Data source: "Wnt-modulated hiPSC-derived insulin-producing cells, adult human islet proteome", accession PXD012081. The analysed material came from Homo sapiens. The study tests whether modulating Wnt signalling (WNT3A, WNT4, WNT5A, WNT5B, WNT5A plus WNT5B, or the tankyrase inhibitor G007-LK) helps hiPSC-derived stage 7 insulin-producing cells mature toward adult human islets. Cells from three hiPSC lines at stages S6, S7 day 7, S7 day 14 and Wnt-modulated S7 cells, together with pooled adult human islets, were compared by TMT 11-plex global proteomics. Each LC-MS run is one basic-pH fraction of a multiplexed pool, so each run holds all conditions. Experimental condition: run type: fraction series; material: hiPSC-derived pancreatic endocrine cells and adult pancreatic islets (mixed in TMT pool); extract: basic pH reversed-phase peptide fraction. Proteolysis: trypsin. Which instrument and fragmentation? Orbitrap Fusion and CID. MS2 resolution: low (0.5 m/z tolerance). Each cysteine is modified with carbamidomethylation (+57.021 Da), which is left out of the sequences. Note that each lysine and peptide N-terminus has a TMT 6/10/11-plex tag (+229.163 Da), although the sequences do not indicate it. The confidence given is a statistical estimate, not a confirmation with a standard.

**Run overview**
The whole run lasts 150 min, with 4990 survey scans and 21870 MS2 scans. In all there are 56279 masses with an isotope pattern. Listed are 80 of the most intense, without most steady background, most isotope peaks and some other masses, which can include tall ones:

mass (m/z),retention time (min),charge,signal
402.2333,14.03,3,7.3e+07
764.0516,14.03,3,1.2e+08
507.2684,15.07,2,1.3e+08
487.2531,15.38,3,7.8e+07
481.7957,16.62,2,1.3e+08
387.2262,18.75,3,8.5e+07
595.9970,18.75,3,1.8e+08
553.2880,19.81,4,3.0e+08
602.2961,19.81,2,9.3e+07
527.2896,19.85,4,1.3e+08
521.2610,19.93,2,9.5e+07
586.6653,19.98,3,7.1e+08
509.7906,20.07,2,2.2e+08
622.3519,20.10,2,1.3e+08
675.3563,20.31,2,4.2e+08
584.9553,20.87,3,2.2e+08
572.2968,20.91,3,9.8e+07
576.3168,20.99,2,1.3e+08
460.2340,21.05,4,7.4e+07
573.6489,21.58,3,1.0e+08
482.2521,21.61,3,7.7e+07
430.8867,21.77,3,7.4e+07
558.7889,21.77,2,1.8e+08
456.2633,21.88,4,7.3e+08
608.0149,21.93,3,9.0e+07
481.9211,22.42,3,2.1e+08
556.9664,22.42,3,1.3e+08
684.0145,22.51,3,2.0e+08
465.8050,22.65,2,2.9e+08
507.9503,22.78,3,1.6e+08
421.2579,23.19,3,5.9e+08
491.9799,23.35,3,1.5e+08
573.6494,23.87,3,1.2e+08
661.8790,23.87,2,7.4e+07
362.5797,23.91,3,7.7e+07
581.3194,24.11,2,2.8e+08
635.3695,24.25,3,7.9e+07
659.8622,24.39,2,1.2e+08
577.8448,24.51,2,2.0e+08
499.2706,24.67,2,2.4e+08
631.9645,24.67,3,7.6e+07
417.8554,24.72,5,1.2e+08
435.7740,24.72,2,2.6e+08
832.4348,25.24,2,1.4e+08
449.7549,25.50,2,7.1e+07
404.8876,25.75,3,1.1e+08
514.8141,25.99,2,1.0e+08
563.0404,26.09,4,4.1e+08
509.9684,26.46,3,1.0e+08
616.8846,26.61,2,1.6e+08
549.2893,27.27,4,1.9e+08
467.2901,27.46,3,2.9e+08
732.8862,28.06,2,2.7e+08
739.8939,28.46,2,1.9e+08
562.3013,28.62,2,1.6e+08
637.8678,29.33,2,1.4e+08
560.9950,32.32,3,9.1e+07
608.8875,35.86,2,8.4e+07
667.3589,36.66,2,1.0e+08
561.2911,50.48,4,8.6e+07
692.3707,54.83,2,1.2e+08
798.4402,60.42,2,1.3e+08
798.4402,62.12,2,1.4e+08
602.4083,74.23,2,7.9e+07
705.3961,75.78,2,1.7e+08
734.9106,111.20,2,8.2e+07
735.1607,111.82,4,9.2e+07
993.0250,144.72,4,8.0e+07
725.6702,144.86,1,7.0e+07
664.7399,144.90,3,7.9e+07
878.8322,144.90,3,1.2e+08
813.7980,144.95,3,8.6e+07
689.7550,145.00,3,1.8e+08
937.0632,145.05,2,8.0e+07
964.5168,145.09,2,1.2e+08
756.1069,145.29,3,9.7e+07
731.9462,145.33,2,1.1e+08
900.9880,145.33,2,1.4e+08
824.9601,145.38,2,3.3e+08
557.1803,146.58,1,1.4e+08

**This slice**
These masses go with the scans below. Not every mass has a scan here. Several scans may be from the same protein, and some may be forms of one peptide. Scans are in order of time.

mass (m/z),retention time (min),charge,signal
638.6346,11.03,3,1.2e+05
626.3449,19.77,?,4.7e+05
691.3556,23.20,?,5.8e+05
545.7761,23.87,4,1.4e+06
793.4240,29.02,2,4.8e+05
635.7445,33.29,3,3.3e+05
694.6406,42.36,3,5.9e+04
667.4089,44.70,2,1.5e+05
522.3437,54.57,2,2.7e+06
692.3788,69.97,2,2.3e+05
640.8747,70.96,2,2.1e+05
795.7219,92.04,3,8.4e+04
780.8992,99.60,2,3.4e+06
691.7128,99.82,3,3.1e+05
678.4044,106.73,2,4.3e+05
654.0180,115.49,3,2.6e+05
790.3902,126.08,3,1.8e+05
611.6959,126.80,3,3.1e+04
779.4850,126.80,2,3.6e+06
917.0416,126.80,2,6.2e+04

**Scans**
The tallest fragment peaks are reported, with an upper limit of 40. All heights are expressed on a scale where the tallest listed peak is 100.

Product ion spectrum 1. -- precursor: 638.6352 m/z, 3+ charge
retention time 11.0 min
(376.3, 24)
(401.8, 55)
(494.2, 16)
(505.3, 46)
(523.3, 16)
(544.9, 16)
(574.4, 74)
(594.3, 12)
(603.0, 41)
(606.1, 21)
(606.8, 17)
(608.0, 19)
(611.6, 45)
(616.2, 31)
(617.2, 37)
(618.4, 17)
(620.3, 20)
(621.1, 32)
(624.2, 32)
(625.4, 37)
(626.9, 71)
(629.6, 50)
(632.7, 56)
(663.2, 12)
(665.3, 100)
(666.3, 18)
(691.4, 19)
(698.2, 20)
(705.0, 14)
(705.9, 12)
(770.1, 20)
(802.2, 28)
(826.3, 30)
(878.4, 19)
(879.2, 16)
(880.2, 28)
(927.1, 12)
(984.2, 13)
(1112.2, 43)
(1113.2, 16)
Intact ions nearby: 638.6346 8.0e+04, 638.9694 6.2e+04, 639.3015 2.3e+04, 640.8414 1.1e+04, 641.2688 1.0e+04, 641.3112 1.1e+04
Fragment assignments: y1 +K at 376.3, y2 +E at 505.3, y3 +C at 665.3, y4 +H at 802.2, y4²⁺ at 401.8, y6²⁺ +GQ at 494.2, y7²⁺ +T at 544.9, y10²⁺ +SGY at 698.2, b3 +CES at 606.1, b4 +G at 663.2, b5 +Y at 826.3, b6 +T at 927.1, b7 +G at 984.2, b9²⁺ +QH at 625.4, b11²⁺ +CE at 770.1, b9-H2O²⁺ at 616.2, parent-H2O³⁺ at 632.7, y3+i at 666.3
Leading candidate: CESGYTGQHCEK
Confidence: very strong
Next best: n/a
Source protein: Tomoregulin-1 (TMEFF1, Q8IYR6)

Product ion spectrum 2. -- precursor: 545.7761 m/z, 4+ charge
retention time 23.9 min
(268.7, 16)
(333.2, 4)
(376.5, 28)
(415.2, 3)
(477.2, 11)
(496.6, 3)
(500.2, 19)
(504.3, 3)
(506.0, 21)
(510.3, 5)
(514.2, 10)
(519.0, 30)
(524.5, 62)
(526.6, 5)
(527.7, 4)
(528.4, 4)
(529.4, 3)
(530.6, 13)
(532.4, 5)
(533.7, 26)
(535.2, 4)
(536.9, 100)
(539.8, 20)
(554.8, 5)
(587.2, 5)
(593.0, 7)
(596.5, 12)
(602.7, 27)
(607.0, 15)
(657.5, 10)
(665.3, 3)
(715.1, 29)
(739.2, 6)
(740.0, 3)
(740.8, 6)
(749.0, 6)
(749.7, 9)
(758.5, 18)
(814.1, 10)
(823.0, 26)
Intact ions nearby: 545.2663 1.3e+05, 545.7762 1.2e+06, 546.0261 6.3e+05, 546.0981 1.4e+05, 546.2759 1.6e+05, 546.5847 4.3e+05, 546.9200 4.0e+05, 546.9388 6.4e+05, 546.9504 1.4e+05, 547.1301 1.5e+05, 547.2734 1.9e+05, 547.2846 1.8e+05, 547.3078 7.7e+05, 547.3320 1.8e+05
Fragment assignments: y2²⁺ +CK at 268.7, y3 +E at 665.3, y3²⁺ at 333.2, b7²⁺ at 533.7, b8²⁺ +F at 607.0, b9²⁺ +T at 657.5, b10²⁺ +D at 715.1, b11²⁺ +S at 758.5, b11³⁺ at 506.0, b12²⁺ +E at 823.0, b7-H2O²⁺ at 524.5, y1 or y4²⁺ at 376.5, b10³⁺ or b6²⁺ at 477.2
Leading candidate: EHGRNELFTDSECK
Confidence: very strong
Next best: n/a
Source protein: Malonyl-CoA decarboxylase, mitochondrial (MLYCD, O95822)

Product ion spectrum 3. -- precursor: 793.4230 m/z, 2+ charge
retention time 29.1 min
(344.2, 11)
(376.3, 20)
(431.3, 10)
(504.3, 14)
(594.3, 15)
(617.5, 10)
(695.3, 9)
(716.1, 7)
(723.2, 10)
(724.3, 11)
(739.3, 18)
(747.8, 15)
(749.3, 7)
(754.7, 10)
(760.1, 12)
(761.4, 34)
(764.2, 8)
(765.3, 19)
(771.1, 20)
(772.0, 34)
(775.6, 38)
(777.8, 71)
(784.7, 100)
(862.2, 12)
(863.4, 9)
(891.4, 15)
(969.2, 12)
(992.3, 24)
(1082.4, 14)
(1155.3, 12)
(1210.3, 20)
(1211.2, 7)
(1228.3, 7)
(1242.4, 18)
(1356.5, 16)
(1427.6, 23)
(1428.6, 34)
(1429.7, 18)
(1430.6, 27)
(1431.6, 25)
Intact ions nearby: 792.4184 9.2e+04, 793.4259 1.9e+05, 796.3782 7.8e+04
Fragment assignments: y1 +K at 376.3, y2 +Q at 504.3, y3 +L at 617.5, y4 +C at 777.8, y5 +N at 891.4, y6 +T at 992.3, y7 +Y at 1155.3, y8 +S at 1242.4, b1 +N at 344.2, b2 +S at 431.3, b3 +Y at 594.3, b4 +T at 695.3, b6 +NC at 969.2, b7 +L at 1082.4, b8 +Q at 1210.3, parent-H2O²⁺ at 784.7, b8+i at 1211.2
Leading candidate: NSYTNCLQK
Confidence: very strong
Next best: n/a
Source protein: Ras-responsive element-binding protein 1 (RREB1, Q92766)

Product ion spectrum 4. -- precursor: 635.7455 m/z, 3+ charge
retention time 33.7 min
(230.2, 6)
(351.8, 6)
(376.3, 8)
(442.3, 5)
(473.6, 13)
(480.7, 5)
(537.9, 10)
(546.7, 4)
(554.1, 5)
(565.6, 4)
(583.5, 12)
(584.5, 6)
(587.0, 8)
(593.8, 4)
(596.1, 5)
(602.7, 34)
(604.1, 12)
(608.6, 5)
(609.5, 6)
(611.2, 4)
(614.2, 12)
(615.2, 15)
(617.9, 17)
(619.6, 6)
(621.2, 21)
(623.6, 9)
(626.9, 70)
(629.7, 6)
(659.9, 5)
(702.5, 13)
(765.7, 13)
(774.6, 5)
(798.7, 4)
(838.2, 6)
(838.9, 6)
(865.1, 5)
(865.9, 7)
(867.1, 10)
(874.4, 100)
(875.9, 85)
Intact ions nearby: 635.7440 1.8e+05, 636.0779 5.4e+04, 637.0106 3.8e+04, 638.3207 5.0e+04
Fragment assignments: y1 +K at 376.3, y4²⁺ +VLK at 473.6, y5²⁺ +E at 537.9, y6²⁺ +E at 602.7, y7²⁺ +D at 659.9, b2 +KD at 702.5, b2²⁺ at 351.8, b4²⁺ +EE at 480.7, b6²⁺ +VL at 587.0, b7²⁺ +K at 765.7
Leading candidate: KDEEVLKK
Confidence: very strong
Next best: n/a
Source protein: ATP-dependent RNA helicase DDX39A (DDX39A, O00148) (or a close relative)

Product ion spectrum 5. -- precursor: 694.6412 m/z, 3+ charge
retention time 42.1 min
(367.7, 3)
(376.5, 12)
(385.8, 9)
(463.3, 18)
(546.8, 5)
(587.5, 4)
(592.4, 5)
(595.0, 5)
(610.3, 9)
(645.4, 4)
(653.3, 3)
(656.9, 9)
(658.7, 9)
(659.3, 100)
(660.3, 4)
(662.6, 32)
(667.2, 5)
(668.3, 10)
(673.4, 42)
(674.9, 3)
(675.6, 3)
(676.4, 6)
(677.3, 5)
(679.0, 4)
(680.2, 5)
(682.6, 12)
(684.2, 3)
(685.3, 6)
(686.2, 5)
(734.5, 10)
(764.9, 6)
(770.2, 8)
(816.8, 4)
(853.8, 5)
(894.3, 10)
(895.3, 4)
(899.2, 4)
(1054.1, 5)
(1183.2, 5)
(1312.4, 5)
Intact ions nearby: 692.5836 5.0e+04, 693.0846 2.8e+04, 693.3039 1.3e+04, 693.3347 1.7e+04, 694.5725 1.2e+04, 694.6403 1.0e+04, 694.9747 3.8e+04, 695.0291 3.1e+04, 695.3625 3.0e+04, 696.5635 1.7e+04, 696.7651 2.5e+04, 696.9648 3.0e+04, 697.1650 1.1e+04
Fragment assignments: y2 +SK at 463.3, y3 +M[+15.9949] at 610.3, y4 +C at 770.2, y4²⁺ at 385.8, y5 +E at 899.2, y7²⁺ +CE at 595.0, y8²⁺ +C at 674.9, b4 at 734.5, b5 +C at 894.3, b8 +CEE at 1312.4, b8²⁺ at 656.9, b11²⁺ +CM[+15.9949]S at 853.8, b5+i at 895.3
Leading candidate: VEEFCCEECM[+15.9949]SK
Confidence: very strong
Next best: n/a
Source protein: Zinc finger MYM-type protein 4 (ZMYM4, Q5VZL5)

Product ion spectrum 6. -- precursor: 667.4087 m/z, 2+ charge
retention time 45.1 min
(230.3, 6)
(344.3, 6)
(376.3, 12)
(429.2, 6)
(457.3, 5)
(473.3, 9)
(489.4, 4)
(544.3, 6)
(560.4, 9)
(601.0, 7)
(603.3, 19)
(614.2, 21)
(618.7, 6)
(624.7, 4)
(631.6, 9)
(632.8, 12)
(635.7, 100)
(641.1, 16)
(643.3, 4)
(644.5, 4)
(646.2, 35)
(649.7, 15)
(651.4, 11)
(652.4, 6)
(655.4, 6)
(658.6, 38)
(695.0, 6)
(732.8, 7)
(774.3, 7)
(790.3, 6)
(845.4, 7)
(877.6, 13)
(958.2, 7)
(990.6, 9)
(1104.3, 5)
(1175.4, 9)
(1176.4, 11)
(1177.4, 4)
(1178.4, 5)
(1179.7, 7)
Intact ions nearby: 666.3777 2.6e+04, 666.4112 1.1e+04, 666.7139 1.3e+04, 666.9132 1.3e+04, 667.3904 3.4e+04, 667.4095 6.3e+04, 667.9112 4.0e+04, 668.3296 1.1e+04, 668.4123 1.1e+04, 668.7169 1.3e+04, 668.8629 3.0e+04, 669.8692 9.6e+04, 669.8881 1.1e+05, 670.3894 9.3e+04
Fragment assignments: y1 +K at 376.3, y2 +L at 489.4, y3 +A at 560.4, y6 +STE at 877.6, y7 +L at 990.6, b1 +N at 344.3, b2 +L at 457.3, b3 +S at 544.3, b5 +TE at 774.3, b6 +A at 845.4, a2 at 429.2, parent-H2O²⁺ at 658.6
Leading candidate: NLSTEALK
Confidence: very strong
Next best: n/a
Source protein: Bridge-like lipid transfer protein family member 2 (BLTP2, Q14667)

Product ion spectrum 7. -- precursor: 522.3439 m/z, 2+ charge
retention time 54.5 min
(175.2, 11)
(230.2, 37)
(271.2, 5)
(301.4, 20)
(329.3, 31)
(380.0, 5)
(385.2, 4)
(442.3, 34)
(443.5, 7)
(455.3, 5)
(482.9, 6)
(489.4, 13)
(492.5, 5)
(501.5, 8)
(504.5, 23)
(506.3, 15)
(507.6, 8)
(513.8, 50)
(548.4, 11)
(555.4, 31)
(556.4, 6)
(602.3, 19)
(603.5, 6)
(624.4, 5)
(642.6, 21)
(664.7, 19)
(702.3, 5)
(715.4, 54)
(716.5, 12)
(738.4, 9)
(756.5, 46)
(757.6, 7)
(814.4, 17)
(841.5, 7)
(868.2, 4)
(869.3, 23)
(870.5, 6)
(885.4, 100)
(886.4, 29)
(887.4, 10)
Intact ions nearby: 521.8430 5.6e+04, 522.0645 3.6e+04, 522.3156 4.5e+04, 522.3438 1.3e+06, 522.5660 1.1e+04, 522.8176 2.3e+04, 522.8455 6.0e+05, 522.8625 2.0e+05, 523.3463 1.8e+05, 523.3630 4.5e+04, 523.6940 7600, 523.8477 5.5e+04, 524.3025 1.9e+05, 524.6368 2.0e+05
Fragment assignments: y1 +R at 175.2, y4 +SNL at 489.4, y5 +I at 602.3, y6 +L at 715.4, b1 +V at 329.3, b2 +L at 442.3, b3 +I at 555.4, b5 +SN at 756.5, y2-NH3 at 271.2, y3-NH3 at 385.2, b4-H2O at 624.4, b5-H2O at 738.4, a1 at 301.4, a6 at 841.5, parent-H2O²⁺ at 513.8, b2+i at 443.5, b3+i at 556.4, y5+i at 603.5, y6+i at 716.5, b5+i at 757.6
Leading candidate: VLISNLR
Confidence: very strong
Next best: n/a
Source protein: Carboxypeptidase B (CPB1, P15086)

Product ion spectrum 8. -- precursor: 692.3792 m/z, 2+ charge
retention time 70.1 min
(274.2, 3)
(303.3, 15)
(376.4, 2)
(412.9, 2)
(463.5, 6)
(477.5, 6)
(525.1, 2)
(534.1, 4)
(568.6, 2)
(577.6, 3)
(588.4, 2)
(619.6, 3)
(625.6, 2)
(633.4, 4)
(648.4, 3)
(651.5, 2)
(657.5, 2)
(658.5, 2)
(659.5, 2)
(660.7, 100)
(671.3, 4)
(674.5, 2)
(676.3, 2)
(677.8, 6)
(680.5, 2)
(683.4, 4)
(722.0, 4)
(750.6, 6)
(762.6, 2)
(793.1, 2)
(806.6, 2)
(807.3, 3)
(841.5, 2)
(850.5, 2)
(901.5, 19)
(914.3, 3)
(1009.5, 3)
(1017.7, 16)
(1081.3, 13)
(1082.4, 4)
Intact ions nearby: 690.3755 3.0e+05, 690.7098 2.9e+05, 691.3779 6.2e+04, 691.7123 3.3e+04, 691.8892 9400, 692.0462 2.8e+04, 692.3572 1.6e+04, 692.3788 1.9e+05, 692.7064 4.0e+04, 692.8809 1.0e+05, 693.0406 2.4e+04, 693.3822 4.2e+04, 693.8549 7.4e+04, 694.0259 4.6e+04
Fragment assignments: y2 +QR at 303.3, b3 +YLL at 619.6, parent-H2O²⁺ at 683.4
Leading candidate: YLLM[+15.9949]SIDQR
Confidence: strong
Next best: n/a
Source protein: Small ribosomal subunit protein uS15m (MRPS15, P82914)

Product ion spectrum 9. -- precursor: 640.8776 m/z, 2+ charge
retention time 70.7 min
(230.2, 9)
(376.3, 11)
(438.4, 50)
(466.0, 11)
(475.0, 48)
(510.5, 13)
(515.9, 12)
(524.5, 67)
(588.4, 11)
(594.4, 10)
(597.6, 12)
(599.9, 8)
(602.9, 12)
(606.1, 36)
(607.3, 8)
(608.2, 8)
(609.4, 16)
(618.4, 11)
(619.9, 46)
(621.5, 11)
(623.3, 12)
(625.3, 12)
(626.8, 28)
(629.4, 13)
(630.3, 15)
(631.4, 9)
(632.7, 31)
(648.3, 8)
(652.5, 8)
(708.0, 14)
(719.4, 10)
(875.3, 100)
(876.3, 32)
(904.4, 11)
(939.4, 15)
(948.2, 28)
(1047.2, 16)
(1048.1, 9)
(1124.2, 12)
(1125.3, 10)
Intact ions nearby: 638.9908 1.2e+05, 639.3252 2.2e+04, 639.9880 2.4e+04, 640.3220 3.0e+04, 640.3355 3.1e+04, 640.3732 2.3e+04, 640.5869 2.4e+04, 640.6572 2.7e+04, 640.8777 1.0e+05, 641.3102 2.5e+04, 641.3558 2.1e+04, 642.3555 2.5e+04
Fragment assignments: y1 +K at 376.3, y3 +SM at 594.4, b3 +INM at 588.4, parent-NH3²⁺ at 632.7
Leading candidate: INMVSMK
Confidence: strong
Next best: n/a
Source protein: Pantothenate kinase 1 (PANK1, Q8TE04)

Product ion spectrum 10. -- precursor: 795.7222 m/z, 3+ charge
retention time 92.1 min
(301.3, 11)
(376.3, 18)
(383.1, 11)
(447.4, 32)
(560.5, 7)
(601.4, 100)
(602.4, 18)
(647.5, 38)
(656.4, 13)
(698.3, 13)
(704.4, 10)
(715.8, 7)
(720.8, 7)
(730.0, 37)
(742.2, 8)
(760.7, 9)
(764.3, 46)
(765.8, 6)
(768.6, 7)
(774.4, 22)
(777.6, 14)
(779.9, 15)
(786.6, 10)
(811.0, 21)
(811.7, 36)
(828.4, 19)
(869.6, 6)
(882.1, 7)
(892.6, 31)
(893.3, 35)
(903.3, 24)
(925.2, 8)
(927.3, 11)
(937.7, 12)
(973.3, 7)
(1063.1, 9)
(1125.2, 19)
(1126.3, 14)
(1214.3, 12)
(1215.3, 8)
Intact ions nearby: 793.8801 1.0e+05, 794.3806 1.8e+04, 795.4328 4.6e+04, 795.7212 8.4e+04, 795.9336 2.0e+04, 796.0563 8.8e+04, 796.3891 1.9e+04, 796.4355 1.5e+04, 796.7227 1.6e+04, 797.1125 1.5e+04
Fragment assignments: y1 +K at 376.3, y3 +PQ at 601.4, y3²⁺ at 301.3, y4 +Y at 764.3, y5 +Y at 927.3, y9²⁺ at 742.2, b6 at 903.3, b7 +C at 1063.1, b9²⁺ +TM[+15.9949] at 656.4, b10²⁺ +F at 730.0, b11²⁺ +Y at 811.7, b12²⁺ +Y at 893.3, b9-H2O²⁺ at 647.5, b10-H2O²⁺ at 720.8, y3+i at 602.4
Leading candidate: SQEDTICTM[+15.9949]FYYPQK
Confidence: strong
Next best: n/a
Source protein: Tyrosine-protein phosphatase non-receptor type 13 (PTPN13, Q12923)

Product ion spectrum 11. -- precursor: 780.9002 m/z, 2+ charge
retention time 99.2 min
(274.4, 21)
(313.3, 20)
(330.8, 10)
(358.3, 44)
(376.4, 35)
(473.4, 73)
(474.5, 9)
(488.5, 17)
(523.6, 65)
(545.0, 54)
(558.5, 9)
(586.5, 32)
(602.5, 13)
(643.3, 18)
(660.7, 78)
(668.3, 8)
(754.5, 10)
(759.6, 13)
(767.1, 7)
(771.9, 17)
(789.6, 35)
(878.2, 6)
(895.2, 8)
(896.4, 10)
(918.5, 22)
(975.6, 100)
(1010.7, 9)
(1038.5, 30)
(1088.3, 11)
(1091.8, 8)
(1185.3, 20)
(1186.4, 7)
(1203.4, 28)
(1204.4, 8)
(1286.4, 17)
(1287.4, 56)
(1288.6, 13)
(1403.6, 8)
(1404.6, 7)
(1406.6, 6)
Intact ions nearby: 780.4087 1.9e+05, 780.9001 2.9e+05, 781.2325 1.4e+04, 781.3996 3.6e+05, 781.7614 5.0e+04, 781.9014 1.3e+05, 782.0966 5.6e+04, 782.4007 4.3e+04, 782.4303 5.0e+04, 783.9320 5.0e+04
Fragment assignments: no assignments
Leading candidate: no reliable match

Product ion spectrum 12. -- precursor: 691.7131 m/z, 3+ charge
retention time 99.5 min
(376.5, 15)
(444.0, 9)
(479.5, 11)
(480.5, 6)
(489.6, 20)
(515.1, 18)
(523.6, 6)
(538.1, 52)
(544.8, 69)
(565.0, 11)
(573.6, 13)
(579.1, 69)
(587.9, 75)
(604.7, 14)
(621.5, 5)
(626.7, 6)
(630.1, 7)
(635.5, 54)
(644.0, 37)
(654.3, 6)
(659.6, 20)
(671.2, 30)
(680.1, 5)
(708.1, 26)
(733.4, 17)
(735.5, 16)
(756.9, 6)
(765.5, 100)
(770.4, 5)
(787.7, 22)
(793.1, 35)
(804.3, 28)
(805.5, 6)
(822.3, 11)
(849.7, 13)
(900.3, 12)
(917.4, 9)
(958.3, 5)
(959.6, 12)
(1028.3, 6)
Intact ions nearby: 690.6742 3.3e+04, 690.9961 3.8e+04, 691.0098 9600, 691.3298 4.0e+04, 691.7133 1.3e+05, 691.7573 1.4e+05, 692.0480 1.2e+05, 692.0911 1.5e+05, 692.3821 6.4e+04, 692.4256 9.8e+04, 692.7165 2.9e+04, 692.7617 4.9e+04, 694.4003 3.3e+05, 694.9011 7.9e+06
Fragment assignments: y1 +K at 376.5, y3 +PA at 544.8, y4 +D at 659.6, y5 +Q at 787.7, y9²⁺ at 626.7, b6 at 959.6, b7²⁺ +D at 538.1, b9²⁺ +VI at 644.0, b10²⁺ +Q at 708.1, b11²⁺ +D at 765.5, b13²⁺ +PA at 849.7
Leading candidate: IGCYVHDVIQDPAK
Confidence: very strong
Next best: n/a
Source protein: Tyrosine-protein phosphatase non-receptor type 13 (PTPN13, Q12923)

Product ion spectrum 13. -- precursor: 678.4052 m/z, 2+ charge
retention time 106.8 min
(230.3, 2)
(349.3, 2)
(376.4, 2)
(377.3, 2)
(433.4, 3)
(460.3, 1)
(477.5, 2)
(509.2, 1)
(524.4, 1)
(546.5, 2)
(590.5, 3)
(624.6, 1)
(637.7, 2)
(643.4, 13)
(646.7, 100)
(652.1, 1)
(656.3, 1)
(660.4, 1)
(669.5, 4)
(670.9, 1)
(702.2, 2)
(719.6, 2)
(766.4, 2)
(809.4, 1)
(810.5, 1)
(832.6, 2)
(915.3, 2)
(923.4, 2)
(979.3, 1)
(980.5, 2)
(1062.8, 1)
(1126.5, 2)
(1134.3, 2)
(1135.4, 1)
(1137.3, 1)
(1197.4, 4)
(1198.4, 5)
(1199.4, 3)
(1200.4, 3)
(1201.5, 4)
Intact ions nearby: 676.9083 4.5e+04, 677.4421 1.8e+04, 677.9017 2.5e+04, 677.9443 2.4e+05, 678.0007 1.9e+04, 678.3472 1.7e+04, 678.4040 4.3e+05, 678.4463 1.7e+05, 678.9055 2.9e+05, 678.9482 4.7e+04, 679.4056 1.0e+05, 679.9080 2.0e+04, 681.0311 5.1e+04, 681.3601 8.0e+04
Fragment assignments: y1 +K at 376.4, y3 +LT at 590.5, y4 +E at 719.6, y5 +I at 832.6, b1 +F at 377.3, parent-H2O²⁺ at 669.5
Leading candidate: FM[+15.9949]IELTK
Confidence: strong
Next best: n/a
Source protein: Zinc finger MYM-type protein 4 (ZMYM4, Q5VZL5)

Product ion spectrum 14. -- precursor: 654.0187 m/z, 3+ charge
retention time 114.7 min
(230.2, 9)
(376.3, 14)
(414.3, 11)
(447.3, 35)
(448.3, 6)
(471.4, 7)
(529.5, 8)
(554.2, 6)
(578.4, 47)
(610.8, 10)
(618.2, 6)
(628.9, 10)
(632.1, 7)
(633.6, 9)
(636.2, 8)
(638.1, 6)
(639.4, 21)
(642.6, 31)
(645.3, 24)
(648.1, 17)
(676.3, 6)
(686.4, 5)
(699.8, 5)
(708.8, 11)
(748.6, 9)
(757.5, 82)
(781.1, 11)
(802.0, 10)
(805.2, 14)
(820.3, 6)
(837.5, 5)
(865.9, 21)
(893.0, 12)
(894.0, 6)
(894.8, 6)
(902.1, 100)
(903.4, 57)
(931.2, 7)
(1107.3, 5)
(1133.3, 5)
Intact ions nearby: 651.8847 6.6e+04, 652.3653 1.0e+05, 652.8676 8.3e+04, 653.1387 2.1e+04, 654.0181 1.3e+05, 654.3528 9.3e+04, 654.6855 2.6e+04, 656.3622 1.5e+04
Fragment assignments: y1 +K at 376.3, y2 +A at 447.3, y5²⁺ +END[+21.9819] at 414.3, y9²⁺ at 638.1, y12²⁺ +AIT at 781.1, y13²⁺ +L at 837.5, b3 +GLA at 471.4, b10²⁺ at 632.1, b12²⁺ +ND[+21.9819] at 757.5, b12-H2O²⁺ at 748.6, parent-H2O³⁺ at 648.1, y2+i at 448.3
Leading candidate: GLAITFVSDENDAK plus a sodium ion in place of a proton (+21.982 Da), site not determined
Confidence: weak
Next best: n/a
Source protein: ATP-dependent RNA helicase DDX39A (DDX39A, O00148) (or a close relative), if the peptide is right

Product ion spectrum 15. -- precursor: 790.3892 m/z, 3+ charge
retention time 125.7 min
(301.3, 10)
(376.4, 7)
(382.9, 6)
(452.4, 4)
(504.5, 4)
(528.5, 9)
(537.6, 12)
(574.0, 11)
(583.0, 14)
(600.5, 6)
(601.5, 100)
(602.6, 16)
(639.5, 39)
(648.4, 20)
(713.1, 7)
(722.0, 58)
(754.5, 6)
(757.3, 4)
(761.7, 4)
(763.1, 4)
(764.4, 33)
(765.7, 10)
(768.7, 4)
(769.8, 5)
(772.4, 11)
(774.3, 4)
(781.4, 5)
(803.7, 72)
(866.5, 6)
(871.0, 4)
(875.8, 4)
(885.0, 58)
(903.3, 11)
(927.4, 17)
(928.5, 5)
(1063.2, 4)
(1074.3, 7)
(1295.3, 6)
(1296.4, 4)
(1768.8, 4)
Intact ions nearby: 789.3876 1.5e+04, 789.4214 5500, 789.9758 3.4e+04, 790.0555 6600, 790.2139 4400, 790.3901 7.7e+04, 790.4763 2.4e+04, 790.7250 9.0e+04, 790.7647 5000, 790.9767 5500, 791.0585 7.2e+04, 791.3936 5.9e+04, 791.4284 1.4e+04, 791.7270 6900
Relative to scan 10, the neutral mass is about 16.00 Da lighter. The peaks in common include that scan's b6, b7, y1, y3, y3²⁺, y4 and y5. Moved by the same mass, divided by the ion's charge: that scan's b9²⁺ to 648.4, b10²⁺ to 722.0, b11²⁺ to 803.7, b12²⁺ to 885.0.
Fragment assignments: y1 +K at 376.4, y2 +Q at 504.5, y3 +P at 601.5, y3²⁺ at 301.3, y4 +Y at 764.4, y4²⁺ at 382.9, y5 +Y at 927.4, y6 +F at 1074.3, y6²⁺ at 537.6, b6 at 903.3, b6²⁺ at 452.4, b7 +C at 1063.2, b8²⁺ +T at 583.0, b9 +M at 1295.3, b9²⁺ at 648.4, b10²⁺ +F at 722.0, b11²⁺ +Y at 803.7, b12 +Y at 1768.8, b12²⁺ at 885.0, y10-H2O²⁺ at 781.4, b5-H2O at 772.4, b9-H2O²⁺ at 639.5, b12-H2O²⁺ at 875.8, b3 or b8-H2O²⁺ at 574.0, y3+i at 602.6, y5+i at 928.5, b9+i at 1296.4
Leading candidate: SQEDTICTMFYYPQK
Confidence: very strong
Next best: n/a
Source protein: Tyrosine-protein phosphatase non-receptor type 13 (PTPN13, Q12923)

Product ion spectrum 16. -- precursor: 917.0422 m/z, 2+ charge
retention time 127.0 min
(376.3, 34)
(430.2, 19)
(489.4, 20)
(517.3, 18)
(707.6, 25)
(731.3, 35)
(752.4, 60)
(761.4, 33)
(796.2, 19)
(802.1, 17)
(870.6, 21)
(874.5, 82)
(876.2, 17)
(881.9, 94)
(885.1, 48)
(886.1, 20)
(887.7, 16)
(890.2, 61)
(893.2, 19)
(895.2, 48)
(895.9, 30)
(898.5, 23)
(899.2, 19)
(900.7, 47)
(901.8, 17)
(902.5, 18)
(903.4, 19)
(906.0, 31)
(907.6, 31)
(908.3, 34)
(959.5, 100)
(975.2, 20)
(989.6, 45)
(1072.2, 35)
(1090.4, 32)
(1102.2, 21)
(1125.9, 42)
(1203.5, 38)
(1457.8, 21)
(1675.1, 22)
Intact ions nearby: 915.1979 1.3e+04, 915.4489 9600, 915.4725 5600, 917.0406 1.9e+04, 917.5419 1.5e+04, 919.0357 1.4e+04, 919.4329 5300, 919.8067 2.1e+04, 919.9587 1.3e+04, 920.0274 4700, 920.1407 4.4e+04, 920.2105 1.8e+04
Fragment assignments: y1 +K at 376.3, y2 +I at 489.4, y5 +GSQ at 761.4, y6 +L at 874.5, y7 +D at 989.6, y9 +TL at 1203.5, b2 +AE at 430.2, b3 +S at 517.3, b5 +IT at 731.3, b7 +LD at 959.5, b12 at 1457.8, parent-H2O²⁺ at 908.3
Leading candidate: AESITLDLGSQIK
Confidence: very strong
Next best: n/a
Source protein: Tumor necrosis factor alpha-induced protein 2 (TNFAIP2, Q03169)

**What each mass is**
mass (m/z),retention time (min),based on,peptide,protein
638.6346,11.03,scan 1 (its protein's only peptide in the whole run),CESGYTGQHCEK,TMEFF1 (rests on one peptide)
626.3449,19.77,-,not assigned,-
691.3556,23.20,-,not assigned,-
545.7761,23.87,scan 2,EHGRNELFTDSECK,MLYCD
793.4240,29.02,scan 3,NSYTNCLQK,RREB1
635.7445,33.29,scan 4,KDEEVLKK,DDX39A (or a close relative)
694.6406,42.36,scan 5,VEEFCCEECM[+15.9949]SK,ZMYM4
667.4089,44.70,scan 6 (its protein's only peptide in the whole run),NLSTEALK,BLTP2 (rests on one peptide)
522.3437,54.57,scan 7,VLISNLR,CPB1
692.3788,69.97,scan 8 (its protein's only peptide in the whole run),YLLM[+15.9949]SIDQR,MRPS15 (rests on one peptide)
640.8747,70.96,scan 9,INMVSMK,PANK1
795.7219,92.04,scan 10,SQEDTICTM[+15.9949]FYYPQK,PTPN13
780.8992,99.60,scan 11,not assigned,-
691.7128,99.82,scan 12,IGCYVHDVIQDPAK,PTPN13
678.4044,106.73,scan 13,FM[+15.9949]IELTK,ZMYM4
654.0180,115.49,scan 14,GLAITFVSDENDAK + a sodium ion in place of a proton (+21.982 Da) (site open) (only a guess),"DDX39A (or a close relative), if the peptide is right"
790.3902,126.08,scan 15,SQEDTICTMFYYPQK,PTPN13
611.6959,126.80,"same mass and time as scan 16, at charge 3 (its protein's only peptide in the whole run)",AESITLDLGSQIK,TNFAIP2 (rests on one peptide)
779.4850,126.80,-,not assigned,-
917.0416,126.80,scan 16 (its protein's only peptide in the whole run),AESITLDLGSQIK,TNFAIP2 (rests on one peptide)

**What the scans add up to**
- Scans 5 and 13: 2 peptides of Zinc finger MYM-type protein 4 (ZMYM4, Q5VZL5). These scans cover residues 794-805 and 1335-1341 of its 1548 residues.
- Scans 10, 12 and 15: 2 peptides of Tyrosine-protein phosphatase non-receptor type 13 (PTPN13, Q12923). These scans cover residues 1699-1713 and 1810-1823 of its 2485 residues.